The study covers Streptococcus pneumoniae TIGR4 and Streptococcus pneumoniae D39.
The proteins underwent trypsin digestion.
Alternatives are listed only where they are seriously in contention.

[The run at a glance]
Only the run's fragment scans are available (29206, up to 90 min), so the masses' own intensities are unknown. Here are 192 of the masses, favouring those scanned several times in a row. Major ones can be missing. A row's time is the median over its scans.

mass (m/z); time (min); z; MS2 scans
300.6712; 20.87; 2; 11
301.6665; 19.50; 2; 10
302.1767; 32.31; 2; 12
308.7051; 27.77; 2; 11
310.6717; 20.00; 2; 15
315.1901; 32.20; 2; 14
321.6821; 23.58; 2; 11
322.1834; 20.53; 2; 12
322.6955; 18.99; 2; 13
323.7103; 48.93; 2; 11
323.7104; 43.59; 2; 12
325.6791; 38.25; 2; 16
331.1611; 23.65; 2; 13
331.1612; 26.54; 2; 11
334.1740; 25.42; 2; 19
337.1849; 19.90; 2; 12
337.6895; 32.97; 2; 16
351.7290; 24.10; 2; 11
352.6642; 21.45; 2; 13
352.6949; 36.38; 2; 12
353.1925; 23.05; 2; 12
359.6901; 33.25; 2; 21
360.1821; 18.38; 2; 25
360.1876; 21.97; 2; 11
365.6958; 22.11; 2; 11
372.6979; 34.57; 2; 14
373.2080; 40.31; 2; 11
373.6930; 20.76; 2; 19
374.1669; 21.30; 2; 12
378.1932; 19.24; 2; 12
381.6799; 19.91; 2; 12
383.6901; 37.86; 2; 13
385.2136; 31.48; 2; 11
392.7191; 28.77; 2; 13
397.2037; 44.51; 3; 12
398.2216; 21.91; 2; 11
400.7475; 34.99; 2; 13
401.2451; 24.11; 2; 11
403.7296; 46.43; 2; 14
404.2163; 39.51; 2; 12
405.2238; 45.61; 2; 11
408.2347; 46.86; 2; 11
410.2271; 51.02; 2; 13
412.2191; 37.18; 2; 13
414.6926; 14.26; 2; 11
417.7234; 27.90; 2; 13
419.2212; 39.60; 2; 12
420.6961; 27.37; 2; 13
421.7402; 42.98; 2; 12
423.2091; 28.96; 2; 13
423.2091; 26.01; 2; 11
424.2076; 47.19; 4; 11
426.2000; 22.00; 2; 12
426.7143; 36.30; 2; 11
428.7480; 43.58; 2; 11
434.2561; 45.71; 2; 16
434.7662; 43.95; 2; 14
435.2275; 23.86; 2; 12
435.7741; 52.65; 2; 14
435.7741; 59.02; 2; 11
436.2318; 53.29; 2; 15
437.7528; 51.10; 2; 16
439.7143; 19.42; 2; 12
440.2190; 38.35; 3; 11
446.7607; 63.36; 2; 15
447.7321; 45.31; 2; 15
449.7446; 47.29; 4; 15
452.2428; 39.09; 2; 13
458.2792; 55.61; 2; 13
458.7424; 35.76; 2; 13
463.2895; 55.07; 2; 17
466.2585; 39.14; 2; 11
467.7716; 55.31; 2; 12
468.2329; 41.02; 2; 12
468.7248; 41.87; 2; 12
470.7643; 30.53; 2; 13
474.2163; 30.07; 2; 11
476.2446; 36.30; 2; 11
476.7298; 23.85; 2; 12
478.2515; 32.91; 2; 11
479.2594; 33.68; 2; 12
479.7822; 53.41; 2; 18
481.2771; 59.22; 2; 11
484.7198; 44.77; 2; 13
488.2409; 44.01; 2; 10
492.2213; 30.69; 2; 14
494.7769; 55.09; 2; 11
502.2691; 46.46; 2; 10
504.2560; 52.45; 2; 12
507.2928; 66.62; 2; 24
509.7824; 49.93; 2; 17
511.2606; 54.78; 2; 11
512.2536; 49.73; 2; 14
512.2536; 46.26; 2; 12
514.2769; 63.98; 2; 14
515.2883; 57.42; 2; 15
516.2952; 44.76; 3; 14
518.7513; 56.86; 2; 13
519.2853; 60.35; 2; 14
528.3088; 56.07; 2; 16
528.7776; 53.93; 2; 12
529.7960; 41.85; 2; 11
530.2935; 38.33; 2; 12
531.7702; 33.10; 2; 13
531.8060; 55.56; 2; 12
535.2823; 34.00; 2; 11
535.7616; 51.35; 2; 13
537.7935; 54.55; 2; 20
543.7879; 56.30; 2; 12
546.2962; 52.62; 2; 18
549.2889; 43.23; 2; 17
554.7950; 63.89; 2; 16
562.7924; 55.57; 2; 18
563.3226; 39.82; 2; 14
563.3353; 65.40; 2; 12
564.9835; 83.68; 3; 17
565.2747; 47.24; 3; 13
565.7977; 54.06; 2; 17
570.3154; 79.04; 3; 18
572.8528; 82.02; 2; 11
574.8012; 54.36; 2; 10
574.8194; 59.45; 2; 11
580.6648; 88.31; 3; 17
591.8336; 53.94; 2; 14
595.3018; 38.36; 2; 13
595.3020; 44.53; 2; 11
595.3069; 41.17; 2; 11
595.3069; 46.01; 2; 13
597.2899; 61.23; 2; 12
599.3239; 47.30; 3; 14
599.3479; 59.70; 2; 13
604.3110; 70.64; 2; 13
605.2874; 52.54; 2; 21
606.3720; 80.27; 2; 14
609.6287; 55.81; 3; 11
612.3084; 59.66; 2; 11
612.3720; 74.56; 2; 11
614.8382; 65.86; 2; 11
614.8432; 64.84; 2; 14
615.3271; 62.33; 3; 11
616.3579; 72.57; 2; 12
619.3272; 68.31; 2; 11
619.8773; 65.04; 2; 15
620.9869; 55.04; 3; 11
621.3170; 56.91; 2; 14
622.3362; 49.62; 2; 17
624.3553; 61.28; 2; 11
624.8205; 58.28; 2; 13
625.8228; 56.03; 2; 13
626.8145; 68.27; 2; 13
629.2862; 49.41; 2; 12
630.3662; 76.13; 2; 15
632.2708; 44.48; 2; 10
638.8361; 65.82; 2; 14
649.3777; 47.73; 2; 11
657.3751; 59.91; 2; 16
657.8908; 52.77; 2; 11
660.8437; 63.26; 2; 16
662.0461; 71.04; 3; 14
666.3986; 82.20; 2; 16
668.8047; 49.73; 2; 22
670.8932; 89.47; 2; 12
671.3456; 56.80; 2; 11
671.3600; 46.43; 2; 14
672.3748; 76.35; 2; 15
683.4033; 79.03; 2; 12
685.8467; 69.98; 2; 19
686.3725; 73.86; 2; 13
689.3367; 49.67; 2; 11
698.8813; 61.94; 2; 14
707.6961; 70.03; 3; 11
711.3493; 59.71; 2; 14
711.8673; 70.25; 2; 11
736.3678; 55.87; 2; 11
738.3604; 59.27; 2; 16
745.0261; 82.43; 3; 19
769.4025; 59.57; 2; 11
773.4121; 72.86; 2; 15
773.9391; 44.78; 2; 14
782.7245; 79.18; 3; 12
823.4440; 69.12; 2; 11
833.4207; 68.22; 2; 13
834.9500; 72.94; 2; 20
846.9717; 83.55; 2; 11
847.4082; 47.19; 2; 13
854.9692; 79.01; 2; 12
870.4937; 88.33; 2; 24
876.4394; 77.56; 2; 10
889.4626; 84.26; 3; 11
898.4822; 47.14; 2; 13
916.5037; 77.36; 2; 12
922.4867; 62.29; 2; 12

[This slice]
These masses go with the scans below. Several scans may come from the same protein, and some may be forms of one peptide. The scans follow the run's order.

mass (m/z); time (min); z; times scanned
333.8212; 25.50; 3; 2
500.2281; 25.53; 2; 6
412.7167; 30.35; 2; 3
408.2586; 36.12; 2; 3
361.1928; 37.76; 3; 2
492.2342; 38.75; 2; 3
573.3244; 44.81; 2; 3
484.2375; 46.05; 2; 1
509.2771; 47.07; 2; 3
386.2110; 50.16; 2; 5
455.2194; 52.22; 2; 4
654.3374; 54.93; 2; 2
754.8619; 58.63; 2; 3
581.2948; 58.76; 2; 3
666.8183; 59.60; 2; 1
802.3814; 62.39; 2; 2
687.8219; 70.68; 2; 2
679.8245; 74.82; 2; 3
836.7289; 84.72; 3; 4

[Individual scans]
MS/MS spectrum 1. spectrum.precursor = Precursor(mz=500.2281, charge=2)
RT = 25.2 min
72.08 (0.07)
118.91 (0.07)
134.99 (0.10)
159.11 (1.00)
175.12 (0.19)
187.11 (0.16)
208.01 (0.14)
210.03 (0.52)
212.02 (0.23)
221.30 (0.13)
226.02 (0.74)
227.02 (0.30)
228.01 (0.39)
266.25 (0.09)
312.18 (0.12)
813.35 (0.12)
Best hit: SVEDQEHR (high, 90%)
Fragment assignments: 159.11 [a2]; 175.12 [y1]; 187.11 [b2]; 813.35 [y6]; 312.18 [y2]; 72.08 [Imm-V]

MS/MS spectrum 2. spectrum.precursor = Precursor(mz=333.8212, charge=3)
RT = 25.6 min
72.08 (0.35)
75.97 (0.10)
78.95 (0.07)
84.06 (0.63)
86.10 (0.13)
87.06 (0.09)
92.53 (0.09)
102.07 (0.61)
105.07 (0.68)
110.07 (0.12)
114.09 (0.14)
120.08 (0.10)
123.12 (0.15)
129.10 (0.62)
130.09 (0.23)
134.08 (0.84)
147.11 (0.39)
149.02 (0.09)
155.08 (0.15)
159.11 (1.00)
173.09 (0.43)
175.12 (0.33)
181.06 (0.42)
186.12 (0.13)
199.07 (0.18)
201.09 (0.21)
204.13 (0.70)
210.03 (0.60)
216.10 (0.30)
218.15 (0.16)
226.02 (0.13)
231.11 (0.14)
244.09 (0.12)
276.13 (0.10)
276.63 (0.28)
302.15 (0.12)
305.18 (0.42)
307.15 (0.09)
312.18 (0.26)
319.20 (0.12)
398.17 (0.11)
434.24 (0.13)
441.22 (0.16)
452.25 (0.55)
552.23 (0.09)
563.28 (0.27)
Best hit: SVEDQEHR (high, 85%); alternatively something unlisted (very low, 15%)
Fragment assignments: 159.11 [a2]; 72.08 [Imm-V]; 175.12 [y1]; 276.63 [y4-17^2]; 312.18 [y2]; 441.22 [y3]; 110.07 [Imm-H]; 398.17 [y6-18^2]; 276.13 [y4-18^2]

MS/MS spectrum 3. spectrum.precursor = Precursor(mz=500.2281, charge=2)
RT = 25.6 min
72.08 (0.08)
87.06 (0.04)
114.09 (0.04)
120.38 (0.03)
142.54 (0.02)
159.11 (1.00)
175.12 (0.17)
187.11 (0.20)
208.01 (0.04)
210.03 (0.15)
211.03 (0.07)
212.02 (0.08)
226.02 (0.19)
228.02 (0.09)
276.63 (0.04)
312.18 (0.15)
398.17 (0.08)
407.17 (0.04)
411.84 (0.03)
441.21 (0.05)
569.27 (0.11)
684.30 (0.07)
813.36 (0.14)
The same precursor as scan 1 and at about the same time. Recurring here: that scan's b2, y1, y2 and y6.
Best hit: SVEDQEHR (very high, 99%)
Fragment assignments: 159.11 [a2]; 187.11 [b2]; 175.12 [y1]; 312.18 [y2]; 813.36 [y6]; 569.27 [y4]; 72.08 [Imm-V]; 398.17 [y6-18^2]; 684.30 [y5]; 441.21 [y3]; 276.63 [y4-17^2]; 407.17 [y6^2]

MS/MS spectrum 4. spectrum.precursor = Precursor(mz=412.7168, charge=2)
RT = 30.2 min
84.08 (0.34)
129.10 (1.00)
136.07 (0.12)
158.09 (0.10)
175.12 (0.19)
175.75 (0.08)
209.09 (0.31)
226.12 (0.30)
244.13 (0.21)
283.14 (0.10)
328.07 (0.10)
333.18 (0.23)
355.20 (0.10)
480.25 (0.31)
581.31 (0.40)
Best hit: DKTFGTR (very high, 99%)
Fragment assignments: 581.31 [y5]; 84.08 [Imm-K-17]; 480.25 [y4]; 226.12 [b2-18]; 333.18 [y3]; 244.13 [b2]; 175.12 [y1]; 158.09 [y1-17]; 355.20 [y6^2]

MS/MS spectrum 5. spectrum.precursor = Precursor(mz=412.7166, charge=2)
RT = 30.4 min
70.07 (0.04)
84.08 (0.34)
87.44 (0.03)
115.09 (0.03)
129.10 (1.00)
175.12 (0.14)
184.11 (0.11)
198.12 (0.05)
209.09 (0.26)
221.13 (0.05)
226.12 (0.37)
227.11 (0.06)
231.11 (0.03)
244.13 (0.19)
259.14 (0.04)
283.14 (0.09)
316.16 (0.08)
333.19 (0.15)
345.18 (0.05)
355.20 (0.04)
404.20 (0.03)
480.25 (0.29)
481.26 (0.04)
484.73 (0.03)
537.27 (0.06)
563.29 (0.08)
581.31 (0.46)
The same precursor as scan 4 and at about the same time. Recurring here: that scan's b2, y1, y3, y4, y5 and y6^2.
Best hit: DKTFGTR (very high, 99%)
Fragment assignments: 581.31 [y5]; 226.12 [b2-18]; 84.08 [Imm-K-17]; 480.25 [y4]; 244.13 [b2]; 333.19 [y3]; 175.12 [y1]; 563.29 [y5-18]; 316.16 [y3-17]; 227.11 [b2-17]; 345.18 [b3]; 355.20 [y6^2]; 259.14 [y2-17]; 404.20 [precursor-17^2]

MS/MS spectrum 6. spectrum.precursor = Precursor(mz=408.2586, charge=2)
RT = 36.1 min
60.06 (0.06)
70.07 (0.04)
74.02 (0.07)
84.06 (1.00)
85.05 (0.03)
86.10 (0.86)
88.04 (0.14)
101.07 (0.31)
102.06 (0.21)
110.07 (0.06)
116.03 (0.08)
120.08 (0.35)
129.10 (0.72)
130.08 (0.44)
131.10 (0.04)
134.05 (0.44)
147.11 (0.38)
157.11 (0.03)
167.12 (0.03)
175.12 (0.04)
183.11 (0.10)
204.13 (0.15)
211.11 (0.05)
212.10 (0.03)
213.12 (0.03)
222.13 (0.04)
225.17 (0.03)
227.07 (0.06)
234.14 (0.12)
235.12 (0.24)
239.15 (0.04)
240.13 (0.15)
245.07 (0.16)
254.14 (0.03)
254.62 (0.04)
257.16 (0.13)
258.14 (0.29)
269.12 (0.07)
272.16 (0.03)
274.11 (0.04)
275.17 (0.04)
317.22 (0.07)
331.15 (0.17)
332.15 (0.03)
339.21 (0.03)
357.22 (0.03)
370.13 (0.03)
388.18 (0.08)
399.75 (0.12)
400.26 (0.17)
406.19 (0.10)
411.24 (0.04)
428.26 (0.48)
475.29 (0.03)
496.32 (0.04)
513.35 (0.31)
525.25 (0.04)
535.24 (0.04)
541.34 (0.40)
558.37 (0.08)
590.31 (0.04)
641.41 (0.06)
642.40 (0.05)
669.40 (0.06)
Best hit: RLSALQK (low, 40%); alternatively something unlisted (low, 60%)
Fragment assignments: 86.10 [Imm-L/I]; 129.10 [y1-18]; 428.26 [b4]; 130.08 [y1-17]; 541.34 [b5]; 147.11 [y1]; 513.35 [a5]; 258.14 [y2-17]; 400.26 [a4]; 257.16 [y2-18]; 399.75 [precursor-17^2]; 669.40 [b6]; 275.17 [y2]; 357.22 [b3]; 272.16 [LSA internal]

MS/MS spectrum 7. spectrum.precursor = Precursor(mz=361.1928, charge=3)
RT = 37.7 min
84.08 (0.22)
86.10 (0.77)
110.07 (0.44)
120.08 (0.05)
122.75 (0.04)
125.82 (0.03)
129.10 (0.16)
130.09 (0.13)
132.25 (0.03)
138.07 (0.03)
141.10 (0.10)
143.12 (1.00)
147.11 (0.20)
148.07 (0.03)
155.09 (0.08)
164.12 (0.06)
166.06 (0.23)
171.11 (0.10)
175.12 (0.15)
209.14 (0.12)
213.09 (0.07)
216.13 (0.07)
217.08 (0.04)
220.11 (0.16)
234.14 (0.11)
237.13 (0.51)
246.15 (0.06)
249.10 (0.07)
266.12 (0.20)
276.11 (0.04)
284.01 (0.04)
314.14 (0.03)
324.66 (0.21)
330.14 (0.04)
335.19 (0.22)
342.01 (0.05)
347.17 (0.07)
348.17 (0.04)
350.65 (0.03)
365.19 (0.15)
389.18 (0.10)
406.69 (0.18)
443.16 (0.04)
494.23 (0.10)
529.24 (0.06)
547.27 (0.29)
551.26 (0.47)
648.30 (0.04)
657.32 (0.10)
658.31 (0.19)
Best hit: GLVHQPDTSK (very high, 99%)
Fragment assignments: 143.12 [a2]; 86.10 [Imm-L/I]; 237.13 [VH internal]; 110.07 [Imm-H]; 547.27 [y5]; 84.08 [Imm-K-17]; 335.19 [y3]; 266.12 [HQ internal]; 147.11 [y1]; 658.31 [y6-17]; 406.69 [y7^2]; 129.10 [y1-18]; 365.19 [b7-18^2]; 130.09 [y1-17]; 209.14 [VH-28 internal]; 234.14 [y2]; 657.32 [y6-18]; 171.11 [b2]; 216.13 [y2-18]; 213.09 [PD internal]; 314.14 [PDT internal]

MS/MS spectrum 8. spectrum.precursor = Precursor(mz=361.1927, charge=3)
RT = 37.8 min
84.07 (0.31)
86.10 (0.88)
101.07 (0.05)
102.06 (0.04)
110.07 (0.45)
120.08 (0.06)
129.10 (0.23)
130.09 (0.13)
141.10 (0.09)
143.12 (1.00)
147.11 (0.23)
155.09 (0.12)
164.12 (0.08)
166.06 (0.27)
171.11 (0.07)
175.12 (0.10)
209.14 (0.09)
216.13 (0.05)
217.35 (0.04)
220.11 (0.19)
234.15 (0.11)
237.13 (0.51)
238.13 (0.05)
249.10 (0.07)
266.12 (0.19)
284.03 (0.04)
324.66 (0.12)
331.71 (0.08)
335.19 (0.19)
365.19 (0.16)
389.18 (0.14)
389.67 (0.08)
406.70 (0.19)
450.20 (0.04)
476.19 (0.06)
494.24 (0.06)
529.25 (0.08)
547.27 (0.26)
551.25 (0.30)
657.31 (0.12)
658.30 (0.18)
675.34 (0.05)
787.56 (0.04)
The same precursor as scan 7 and at about the same time. Shared peaks include scan 7's b2, y1, y2, y3, y5 and y7^2.
Best hit: GLVHQPDTSK (very high, 99%)
Fragment assignments: 143.12 [a2]; 86.10 [Imm-L/I]; 237.13 [VH internal]; 110.07 [Imm-H]; 547.27 [y5]; 129.10 [y1-18]; 147.11 [y1]; 406.70 [y7^2]; 335.19 [y3]; 658.30 [y6-17]; 365.19 [b7-18^2]; 130.09 [y1-17]; 657.31 [y6-18]; 234.15 [y2]; 529.25 [y5-18]; 171.11 [b2]; 101.07 [Imm-Q]; 675.34 [y6]; 216.13 [y2-18]

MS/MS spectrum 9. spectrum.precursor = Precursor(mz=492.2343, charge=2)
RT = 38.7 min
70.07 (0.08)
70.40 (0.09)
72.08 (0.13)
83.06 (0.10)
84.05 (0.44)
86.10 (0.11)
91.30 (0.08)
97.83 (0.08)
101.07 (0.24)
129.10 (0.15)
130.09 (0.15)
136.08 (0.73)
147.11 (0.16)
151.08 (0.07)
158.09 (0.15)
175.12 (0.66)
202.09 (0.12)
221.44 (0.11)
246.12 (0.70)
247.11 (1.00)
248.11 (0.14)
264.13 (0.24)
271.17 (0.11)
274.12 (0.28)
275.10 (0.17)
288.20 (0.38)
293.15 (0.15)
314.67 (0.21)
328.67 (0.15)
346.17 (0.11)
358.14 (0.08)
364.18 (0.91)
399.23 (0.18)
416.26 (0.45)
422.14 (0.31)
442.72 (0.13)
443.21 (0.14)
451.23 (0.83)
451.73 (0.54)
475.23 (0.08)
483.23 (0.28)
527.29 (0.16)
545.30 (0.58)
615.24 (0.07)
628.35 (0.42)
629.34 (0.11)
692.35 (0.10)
Best hit: QYM[Oxidation]EQIR (very high, 99%)
Fragment assignments: 136.08 [Imm-Y]; 175.12 [y1]; 545.30 [y4]; 416.26 [y3]; 628.35 [y5-64]; 288.20 [y2]; 422.14 [b3-17]; 274.12 [b2-18]; 483.23 [precursor-18^2]; 264.13 [a2]; 101.07 [a1]; 399.23 [y3-17]; 275.10 [b2-17]; 527.29 [y4-18]; 158.09 [y1-17]; 86.10 [Imm-L/I]; 271.17 [y2-17]; 692.35 [y5]

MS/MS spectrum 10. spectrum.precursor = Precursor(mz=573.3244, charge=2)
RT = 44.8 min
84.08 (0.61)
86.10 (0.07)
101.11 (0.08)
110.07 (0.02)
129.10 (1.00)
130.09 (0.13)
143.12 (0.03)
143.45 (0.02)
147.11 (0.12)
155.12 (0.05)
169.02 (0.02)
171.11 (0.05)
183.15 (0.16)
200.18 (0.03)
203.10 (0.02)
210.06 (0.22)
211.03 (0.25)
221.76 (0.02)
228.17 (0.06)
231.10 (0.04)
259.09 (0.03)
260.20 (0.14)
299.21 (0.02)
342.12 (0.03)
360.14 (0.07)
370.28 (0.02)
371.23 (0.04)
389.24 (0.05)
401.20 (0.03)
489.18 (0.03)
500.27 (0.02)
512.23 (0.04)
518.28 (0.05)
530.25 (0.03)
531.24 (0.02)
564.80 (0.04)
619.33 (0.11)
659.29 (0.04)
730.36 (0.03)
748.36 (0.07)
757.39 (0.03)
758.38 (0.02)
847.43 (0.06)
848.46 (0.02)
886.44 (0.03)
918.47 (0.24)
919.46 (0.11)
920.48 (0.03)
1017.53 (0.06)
Best hit: KVAVETEELK (very high, 99%)
Fragment assignments: 129.10 [y1-18]; 84.08 [Imm-K-17]; 918.47 [y8]; 260.20 [y2]; 147.11 [y1]; 619.33 [y5]; 101.11 [a1]; 748.36 [y6]; 86.10 [Imm-L/I]; 1017.53 [y9]; 228.17 [b2]; 847.43 [y7]; 389.24 [y3]; 518.28 [y4]; 371.23 [y3-18]; 564.80 [precursor-17^2]; 200.18 [a2]; 757.39 [b7]; 401.20 [AVET internal]; 730.36 [y6-18]; 886.44 [b8]; 489.18 [ETEE internal]; 500.27 [b9^2]; 299.21 [b3]

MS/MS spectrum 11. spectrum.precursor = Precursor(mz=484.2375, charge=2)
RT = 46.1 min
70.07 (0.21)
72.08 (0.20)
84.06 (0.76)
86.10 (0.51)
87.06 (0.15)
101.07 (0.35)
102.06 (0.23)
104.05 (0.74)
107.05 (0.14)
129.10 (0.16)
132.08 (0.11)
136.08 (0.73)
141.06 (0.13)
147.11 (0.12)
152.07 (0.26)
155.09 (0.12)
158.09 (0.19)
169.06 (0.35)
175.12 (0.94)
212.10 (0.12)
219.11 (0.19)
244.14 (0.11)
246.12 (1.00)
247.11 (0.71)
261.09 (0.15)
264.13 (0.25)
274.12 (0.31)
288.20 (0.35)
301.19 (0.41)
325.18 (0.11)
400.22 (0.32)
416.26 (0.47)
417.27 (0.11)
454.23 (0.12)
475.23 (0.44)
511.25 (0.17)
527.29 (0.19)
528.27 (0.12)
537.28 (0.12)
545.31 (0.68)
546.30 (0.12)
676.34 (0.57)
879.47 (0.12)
Compared with scan 9, the neutral mass is about 15.99 Da lighter. The peaks in common include that scan's y1, y2, y3 and y4.
Best hit: QYMEQIR (very high, 99%)
Fragment assignments: 175.12 [y1]; 104.05 [Imm-M]; 136.08 [Imm-Y]; 545.31 [y4]; 86.10 [Imm-L/I]; 416.26 [y3]; 475.23 [precursor-18^2]; 288.20 [y2]; 101.07 [a1]; 274.12 [b2-18]; 264.13 [a2]; 102.06 [Imm-E]; 527.29 [y4-18]; 158.09 [y1-17]; 528.27 [y4-17]

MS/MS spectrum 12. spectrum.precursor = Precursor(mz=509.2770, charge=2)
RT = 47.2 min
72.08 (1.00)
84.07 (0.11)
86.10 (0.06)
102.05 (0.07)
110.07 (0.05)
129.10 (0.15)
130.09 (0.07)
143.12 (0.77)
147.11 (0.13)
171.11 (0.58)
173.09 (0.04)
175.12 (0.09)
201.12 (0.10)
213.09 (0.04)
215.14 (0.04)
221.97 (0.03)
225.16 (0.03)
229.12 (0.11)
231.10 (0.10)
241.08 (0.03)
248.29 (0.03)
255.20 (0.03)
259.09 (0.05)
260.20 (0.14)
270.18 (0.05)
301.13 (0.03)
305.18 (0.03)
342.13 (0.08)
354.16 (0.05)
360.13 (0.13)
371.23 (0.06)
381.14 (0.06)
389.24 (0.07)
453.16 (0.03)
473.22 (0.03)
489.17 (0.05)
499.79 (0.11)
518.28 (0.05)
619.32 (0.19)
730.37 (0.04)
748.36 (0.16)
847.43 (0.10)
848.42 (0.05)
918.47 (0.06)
Relative to scan 10, the neutral mass is about 128.09 Da lighter. Shared peaks include that scan's y1, y2, y3, y4, y5, y6, y7 and y8. Moved by the same mass: that scan's b3 to 171.11 (b2 here).
Best hit: VAVETEELK (very high, 99%)
Fragment assignments: 72.08 [Imm-V]; 143.12 [a2]; 171.11 [b2]; 619.32 [y5]; 748.36 [y6]; 129.10 [y1-18]; 260.20 [y2]; 147.11 [y1]; 229.12 [VE internal]; 847.43 [y7]; 231.10 [ET internal]; 201.12 [VE-28 internal]; 389.24 [y3]; 130.09 [y1-17]; 102.05 [Imm-E]; 86.10 [Imm-L/I]; 371.23 [y3-18]; 918.47 [y8]; 270.18 [b3]; 259.09 [EE internal]; 518.28 [y4]; 730.37 [y6-18]; 213.09 [ET-18 internal]; 473.22 [TEEL internal]

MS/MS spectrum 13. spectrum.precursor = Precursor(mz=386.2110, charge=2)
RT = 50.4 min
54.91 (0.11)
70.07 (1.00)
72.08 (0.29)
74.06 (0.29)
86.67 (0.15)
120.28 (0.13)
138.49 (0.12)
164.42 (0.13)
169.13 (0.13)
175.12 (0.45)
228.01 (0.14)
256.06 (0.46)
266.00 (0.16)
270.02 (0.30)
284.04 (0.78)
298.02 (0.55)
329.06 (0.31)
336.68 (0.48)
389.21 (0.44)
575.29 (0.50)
Best hit: unidentified

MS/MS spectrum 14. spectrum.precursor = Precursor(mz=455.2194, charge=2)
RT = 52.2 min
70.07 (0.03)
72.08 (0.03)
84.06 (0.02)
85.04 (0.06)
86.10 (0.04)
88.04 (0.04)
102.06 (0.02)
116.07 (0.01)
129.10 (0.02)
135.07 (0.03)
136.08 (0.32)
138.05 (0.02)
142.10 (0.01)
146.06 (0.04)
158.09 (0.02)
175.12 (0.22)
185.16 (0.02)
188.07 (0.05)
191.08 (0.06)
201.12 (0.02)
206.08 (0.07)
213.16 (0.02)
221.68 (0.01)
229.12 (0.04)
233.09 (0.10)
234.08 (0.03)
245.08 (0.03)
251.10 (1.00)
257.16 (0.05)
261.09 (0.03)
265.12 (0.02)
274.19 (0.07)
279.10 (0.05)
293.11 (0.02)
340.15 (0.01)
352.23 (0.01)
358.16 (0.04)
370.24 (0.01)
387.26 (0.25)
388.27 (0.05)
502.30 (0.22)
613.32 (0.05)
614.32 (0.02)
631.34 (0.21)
Best hit: DYEDLVR (very high, 99%)
Fragment assignments: 251.10 [a2]; 136.08 [Imm-Y]; 175.12 [y1]; 502.30 [y4]; 631.34 [y5]; 274.19 [y2]; 613.32 [y5-18]; 257.16 [y2-17]; 279.10 [b2]; 86.10 [Imm-L/I]; 358.16 [EDL internal]; 229.12 [DL internal]; 88.04 [a1]; 72.08 [Imm-V]; 261.09 [b2-18]; 245.08 [ED internal]; 185.16 [LV-28 internal]; 265.12 [YE-28 internal]; 158.09 [y1-17]; 102.06 [Imm-E]; 293.11 [YE internal]; 614.32 [y5-17]; 201.12 [DL-28 internal]; 213.16 [LV internal]; 340.15 [EDL-18 internal]; 370.24 [y3-17]

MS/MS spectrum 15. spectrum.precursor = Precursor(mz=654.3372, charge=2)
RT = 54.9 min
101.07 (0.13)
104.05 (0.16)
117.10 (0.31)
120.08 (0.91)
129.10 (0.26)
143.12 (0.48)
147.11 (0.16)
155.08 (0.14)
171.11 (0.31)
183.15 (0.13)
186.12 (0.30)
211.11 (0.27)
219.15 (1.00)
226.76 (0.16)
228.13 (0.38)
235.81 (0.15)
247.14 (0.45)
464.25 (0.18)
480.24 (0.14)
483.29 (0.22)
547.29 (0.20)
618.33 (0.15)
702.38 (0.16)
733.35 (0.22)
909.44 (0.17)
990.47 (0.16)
Best hit: FVASGIDAPVGM[Oxidation]K (very high, 99%)
Fragment assignments: 219.15 [a2]; 120.08 [Imm-F]; 143.12 [VA-28 internal]; 247.14 [b2]; 171.11 [VA internal]; 129.10 [y1-18]; 483.29 [y5-64]; 733.35 [y7]; 547.29 [y5]; 990.47 [y10]; 147.11 [y1]; 104.05 [Imm-M]; 618.33 [y6]

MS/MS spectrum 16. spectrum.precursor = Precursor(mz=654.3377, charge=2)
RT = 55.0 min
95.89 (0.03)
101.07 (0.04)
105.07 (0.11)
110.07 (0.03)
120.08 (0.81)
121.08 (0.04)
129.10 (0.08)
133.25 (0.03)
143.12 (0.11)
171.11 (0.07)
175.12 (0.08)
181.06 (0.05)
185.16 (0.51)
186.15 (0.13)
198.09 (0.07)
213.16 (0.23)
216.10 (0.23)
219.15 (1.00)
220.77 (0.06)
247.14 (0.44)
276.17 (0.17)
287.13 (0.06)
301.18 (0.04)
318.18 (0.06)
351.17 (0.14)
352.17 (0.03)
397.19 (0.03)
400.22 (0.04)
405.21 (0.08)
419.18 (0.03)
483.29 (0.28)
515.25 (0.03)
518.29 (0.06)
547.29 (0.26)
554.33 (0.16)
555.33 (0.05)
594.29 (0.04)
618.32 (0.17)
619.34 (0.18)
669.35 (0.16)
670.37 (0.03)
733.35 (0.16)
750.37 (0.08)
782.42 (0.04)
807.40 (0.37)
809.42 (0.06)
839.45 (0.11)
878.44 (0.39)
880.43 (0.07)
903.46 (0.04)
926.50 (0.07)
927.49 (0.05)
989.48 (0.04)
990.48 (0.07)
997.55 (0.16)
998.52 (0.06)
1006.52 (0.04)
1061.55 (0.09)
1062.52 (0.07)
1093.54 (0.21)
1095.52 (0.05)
Same precursor as scan 15 and at about the same time. Recurring here: that scan's b2, y5, y6, y7 and y10.
Best hit: FVASGIDAPVGM[Oxidation]K (very high, 99%)
Fragment assignments: 219.15 [a2]; 120.08 [Imm-F]; 247.14 [b2]; 483.29 [y5-64]; 547.29 [y5]; 216.10 [ASG internal]; 618.32 [y6]; 669.35 [y7-64]; 733.35 [y7]; 351.17 [y3]; 839.45 [y9-64]; 1061.55 [y11]; 405.21 [b4]; 129.10 [y1-18]; 990.48 [y10]; 198.09 [ASG-18 internal]; 318.18 [b3]; 903.46 [y9]
Probably mixed in: VLSQAGMTLETR, charge 2, m/z 653.35; its peaks: 175.12 [y1]; 213.16 [b2]; 276.17 [y2]; 518.29 [y4]; 619.34 [y5]; 750.37 [y6]; 807.40 [y7]; 878.44 [y8]

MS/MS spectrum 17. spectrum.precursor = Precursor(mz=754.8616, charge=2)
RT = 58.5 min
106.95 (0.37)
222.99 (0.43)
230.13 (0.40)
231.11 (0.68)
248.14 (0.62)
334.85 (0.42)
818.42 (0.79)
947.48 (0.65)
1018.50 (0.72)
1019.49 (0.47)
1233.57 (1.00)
Best hit: QFSQAEMAELQAR (high, 90%)
Fragment assignments: 1233.57 [y11]; 818.42 [y7]; 1018.50 [y9]; 947.48 [y8]; 248.14 [a2]

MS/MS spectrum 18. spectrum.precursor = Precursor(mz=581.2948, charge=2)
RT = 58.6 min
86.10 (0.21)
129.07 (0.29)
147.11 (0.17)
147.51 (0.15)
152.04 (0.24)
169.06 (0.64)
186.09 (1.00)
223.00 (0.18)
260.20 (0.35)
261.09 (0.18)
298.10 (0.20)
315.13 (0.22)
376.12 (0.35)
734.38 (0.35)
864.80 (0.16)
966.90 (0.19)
Best hit: GQEIDMEVIK (very high, 99%)
Fragment assignments: 186.09 [b2]; 169.06 [b2-17]; 260.20 [y2]; 376.12 [DME internal]; 734.38 [y6]; 315.13 [b3]; 86.10 [Imm-L/I]; 298.10 [b3-17]; 261.09 [ME internal]; 147.11 [y1]

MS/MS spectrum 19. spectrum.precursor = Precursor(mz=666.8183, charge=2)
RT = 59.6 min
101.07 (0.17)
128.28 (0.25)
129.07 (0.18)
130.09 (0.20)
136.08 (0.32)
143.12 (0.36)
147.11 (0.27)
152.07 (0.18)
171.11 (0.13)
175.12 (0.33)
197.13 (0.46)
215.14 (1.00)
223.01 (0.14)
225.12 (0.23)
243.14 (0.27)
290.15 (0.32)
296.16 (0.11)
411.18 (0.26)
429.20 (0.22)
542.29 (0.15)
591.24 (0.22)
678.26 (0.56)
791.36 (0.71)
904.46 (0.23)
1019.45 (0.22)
Best hit: ELADIISGEDDR (very high, 99%)
Fragment assignments: 215.14 [a2]; 791.36 [y7]; 678.26 [y6]; 175.12 [y1]; 290.15 [y2]; 243.14 [b2]; 411.18 [b4-18]; 225.12 [b2-18]; 1019.45 [y9]; 429.20 [b4]; 591.24 [y5]; 296.16 [b3-18]

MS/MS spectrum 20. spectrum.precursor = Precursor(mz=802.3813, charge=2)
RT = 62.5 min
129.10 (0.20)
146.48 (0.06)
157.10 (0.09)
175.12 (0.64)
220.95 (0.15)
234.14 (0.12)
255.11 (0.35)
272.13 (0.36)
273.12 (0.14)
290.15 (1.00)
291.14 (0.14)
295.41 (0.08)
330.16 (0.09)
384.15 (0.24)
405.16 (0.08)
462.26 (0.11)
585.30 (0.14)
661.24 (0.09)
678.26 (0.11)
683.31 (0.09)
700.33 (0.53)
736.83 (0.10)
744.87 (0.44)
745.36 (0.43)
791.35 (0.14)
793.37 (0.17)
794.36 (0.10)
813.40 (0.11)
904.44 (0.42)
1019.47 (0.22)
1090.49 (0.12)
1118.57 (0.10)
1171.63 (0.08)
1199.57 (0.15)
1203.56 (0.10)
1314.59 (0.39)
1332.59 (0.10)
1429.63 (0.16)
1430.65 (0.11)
Compared with scan 19, the neutral mass is about 271.13 Da heavier. Shared peaks include scan 19's y1, y2, y6 and y7. Shifted by that mass: that scan's b4 to 700.33 (b6 here).
Best hit: DRELADIISGEDDR (very high, 99%)
Fragment assignments: 290.15 [y2]; 175.12 [y1]; 700.33 [b6]; 744.87 [y13^2]; 904.44 [y8]; 1314.59 [b12]; 255.11 [b2-17]; 384.15 [b3-17]; 1019.47 [y9]; 793.37 [precursor-18^2]; 1429.63 [b13]; 1199.57 [b11]; 791.35 [y7]; 585.30 [b5]; 273.12 [y2-17]; 1090.49 [y10]; 813.40 [b7]; 678.26 [y6]; 683.31 [b6-17]; 661.24 [y6-17]

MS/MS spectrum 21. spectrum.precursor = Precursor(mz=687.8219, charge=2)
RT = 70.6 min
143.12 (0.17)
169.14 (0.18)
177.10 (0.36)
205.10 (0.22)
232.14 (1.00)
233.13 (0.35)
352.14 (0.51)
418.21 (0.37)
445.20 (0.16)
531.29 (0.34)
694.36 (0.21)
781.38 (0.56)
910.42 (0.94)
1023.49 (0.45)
Best hit: GFM[Oxidation]IESYLADGR (very high, 99%)
Fragment assignments: 232.14 [y2]; 910.42 [y8]; 781.38 [y7]; 352.14 [b3]; 1023.49 [y9]; 418.21 [y4]; 177.10 [a2]; 531.29 [y5]; 205.10 [b2]; 694.36 [y6]

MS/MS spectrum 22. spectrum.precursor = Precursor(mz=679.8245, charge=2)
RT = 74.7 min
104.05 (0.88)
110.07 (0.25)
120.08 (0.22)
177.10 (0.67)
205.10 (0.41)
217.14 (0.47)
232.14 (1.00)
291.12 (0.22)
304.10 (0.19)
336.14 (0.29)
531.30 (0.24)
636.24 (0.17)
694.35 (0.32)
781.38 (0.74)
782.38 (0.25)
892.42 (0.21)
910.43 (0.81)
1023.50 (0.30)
Against scan 21, the neutral mass is about 15.99 Da lighter. Recurring here: that scan's b2, y2, y6, y7, y8 and y9. Shifted by that mass: that scan's b3 to 336.14.
Best hit: GFMIESYLADGR (very high, 99%)
Fragment assignments: 232.14 [y2]; 104.05 [Imm-M]; 910.43 [y8]; 781.38 [y7]; 177.10 [a2]; 205.10 [b2]; 694.35 [y6]; 1023.50 [y9]; 336.14 [b3]; 120.08 [Imm-F]; 892.42 [y8-18]

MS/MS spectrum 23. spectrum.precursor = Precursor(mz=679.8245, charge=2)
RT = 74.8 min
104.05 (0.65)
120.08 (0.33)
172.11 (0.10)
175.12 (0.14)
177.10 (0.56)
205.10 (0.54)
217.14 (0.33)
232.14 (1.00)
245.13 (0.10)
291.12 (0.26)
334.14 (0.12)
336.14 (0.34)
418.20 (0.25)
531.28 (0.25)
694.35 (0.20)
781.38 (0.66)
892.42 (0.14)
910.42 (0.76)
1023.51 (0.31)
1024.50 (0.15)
The same precursor as scan 22 and at about the same time. Shared peaks include scan 22's b2, b3, y2, y6, y7, y8 and y9.
Best hit: GFMIESYLADGR (very high, 99%)
Fragment assignments: 232.14 [y2]; 910.42 [y8]; 781.38 [y7]; 104.05 [Imm-M]; 177.10 [a2]; 205.10 [b2]; 336.14 [b3]; 217.14 [MI-28 internal]; 120.08 [Imm-F]; 1023.51 [y9]; 418.20 [y4]; 531.28 [y5]; 694.35 [y6]; 892.42 [y8-18]; 175.12 [y1]; 245.13 [MI internal]

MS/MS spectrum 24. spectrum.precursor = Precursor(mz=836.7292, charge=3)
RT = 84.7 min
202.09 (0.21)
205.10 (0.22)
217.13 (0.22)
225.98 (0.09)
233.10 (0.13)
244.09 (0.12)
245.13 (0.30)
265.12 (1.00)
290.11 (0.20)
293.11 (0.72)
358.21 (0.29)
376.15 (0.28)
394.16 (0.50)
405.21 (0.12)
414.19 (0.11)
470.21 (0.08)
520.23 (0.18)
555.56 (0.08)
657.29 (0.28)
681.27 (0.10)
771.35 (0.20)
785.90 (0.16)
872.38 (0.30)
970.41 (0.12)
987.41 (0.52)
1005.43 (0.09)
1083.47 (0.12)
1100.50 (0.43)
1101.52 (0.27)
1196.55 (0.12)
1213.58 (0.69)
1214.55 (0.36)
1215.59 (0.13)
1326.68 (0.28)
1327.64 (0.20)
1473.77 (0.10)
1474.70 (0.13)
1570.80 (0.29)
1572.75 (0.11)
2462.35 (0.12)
Best hit: YETMGLENPFILIDTNHDNSGK (very high, 99%)
Fragment assignments: 265.12 [a2]; 293.11 [b2]; 1213.58 [y11]; 987.41 [y9]; 394.16 [b3]; 1100.50 [y10]; 245.13 [PF internal]; 872.38 [y8]; 358.21 [PFI internal]; 1570.80 [y14]; 376.15 [b3-18]; 1326.68 [y12]; 657.29 [y6]; 205.10 [TM-28 internal]; 217.13 [PF-28 internal]; 290.11 [TMG internal]; 520.23 [y5]; 785.90 [y14^2]; 233.10 [TM internal]; 244.09 [EN internal]; 1196.55 [y11-17]; 1083.47 [y10-17]; 405.21 [y4]

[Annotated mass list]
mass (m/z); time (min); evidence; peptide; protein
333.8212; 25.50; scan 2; SVEDQEHR; Phospho-2-dehydro-3-deoxyheptonate aldolase (A0A0H2ZNQ6)
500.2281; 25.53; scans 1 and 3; SVEDQEHR; Phospho-2-dehydro-3-deoxyheptonate aldolase (A0A0H2ZNQ6)
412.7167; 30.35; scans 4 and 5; DKTFGTR; divIVA
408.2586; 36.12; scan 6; RLSALQK (only a guess); Phospho-2-dehydro-3-deoxyheptonate aldolase (A0A0H2ZNQ6), if the peptide is right
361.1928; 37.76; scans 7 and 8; GLVHQPDTSK; Phospho-2-dehydro-3-deoxyheptonate aldolase (A0A0H2ZNQ6)
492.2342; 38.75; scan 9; QYM[Oxidation]EQIR; Phospho-2-dehydro-3-deoxyheptonate aldolase (A0A0H2ZNQ6)
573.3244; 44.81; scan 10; KVAVETEELK; divIVA
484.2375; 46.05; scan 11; QYMEQIR; Phospho-2-dehydro-3-deoxyheptonate aldolase (A0A0H2ZNQ6)
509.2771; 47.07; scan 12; VAVETEELK; divIVA
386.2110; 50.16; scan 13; unassigned; -
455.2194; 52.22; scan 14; DYEDLVR; divIVA
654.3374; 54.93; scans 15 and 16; FVASGIDAPVGM[Oxidation]K; Phospho-2-dehydro-3-deoxyheptonate aldolase (A0A0H2ZNQ6)
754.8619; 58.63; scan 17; QFSQAEMAELQAR; a variant or close relative of divIVA
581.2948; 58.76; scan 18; GQEIDMEVIK; Phospho-2-dehydro-3-deoxyheptonate aldolase (A0A0H2ZNQ6)
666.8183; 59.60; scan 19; ELADIISGEDDR; Phospho-2-dehydro-3-deoxyheptonate aldolase (A0A0H2ZNQ6)
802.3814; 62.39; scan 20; DRELADIISGEDDR; Phospho-2-dehydro-3-deoxyheptonate aldolase (A0A0H2ZNQ6)
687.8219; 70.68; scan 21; GFM[Oxidation]IESYLADGR; Phospho-2-dehydro-3-deoxyheptonate aldolase (A0A0H2ZNQ6)
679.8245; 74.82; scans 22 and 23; GFMIESYLADGR; Phospho-2-dehydro-3-deoxyheptonate aldolase (A0A0H2ZNQ6)
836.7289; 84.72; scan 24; YETMGLENPFILIDTNHDNSGK; Phospho-2-dehydro-3-deoxyheptonate aldolase (A0A0H2ZNQ6)

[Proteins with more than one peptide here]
- Scans 1, 2, 3, 7, 8, 9, 11, 15, 16, 18, 19, 20, 21, 22, 23 and 24: 9 peptides of Phospho-2-dehydro-3-deoxyheptonate aldolase (SPD_1510, A0A0H2ZNQ6). These scans cover residues 7-16, 33-46, 100-109, 161-181, 249-277 and 298-309 of its 343 residues. Scan 6 may belong here too.
- Scans 4, 5, 10, 12, 14 and 17: 5 peptides of Cell division protein DivIVA (divIVA, Q8CWP9) or of its close relatives.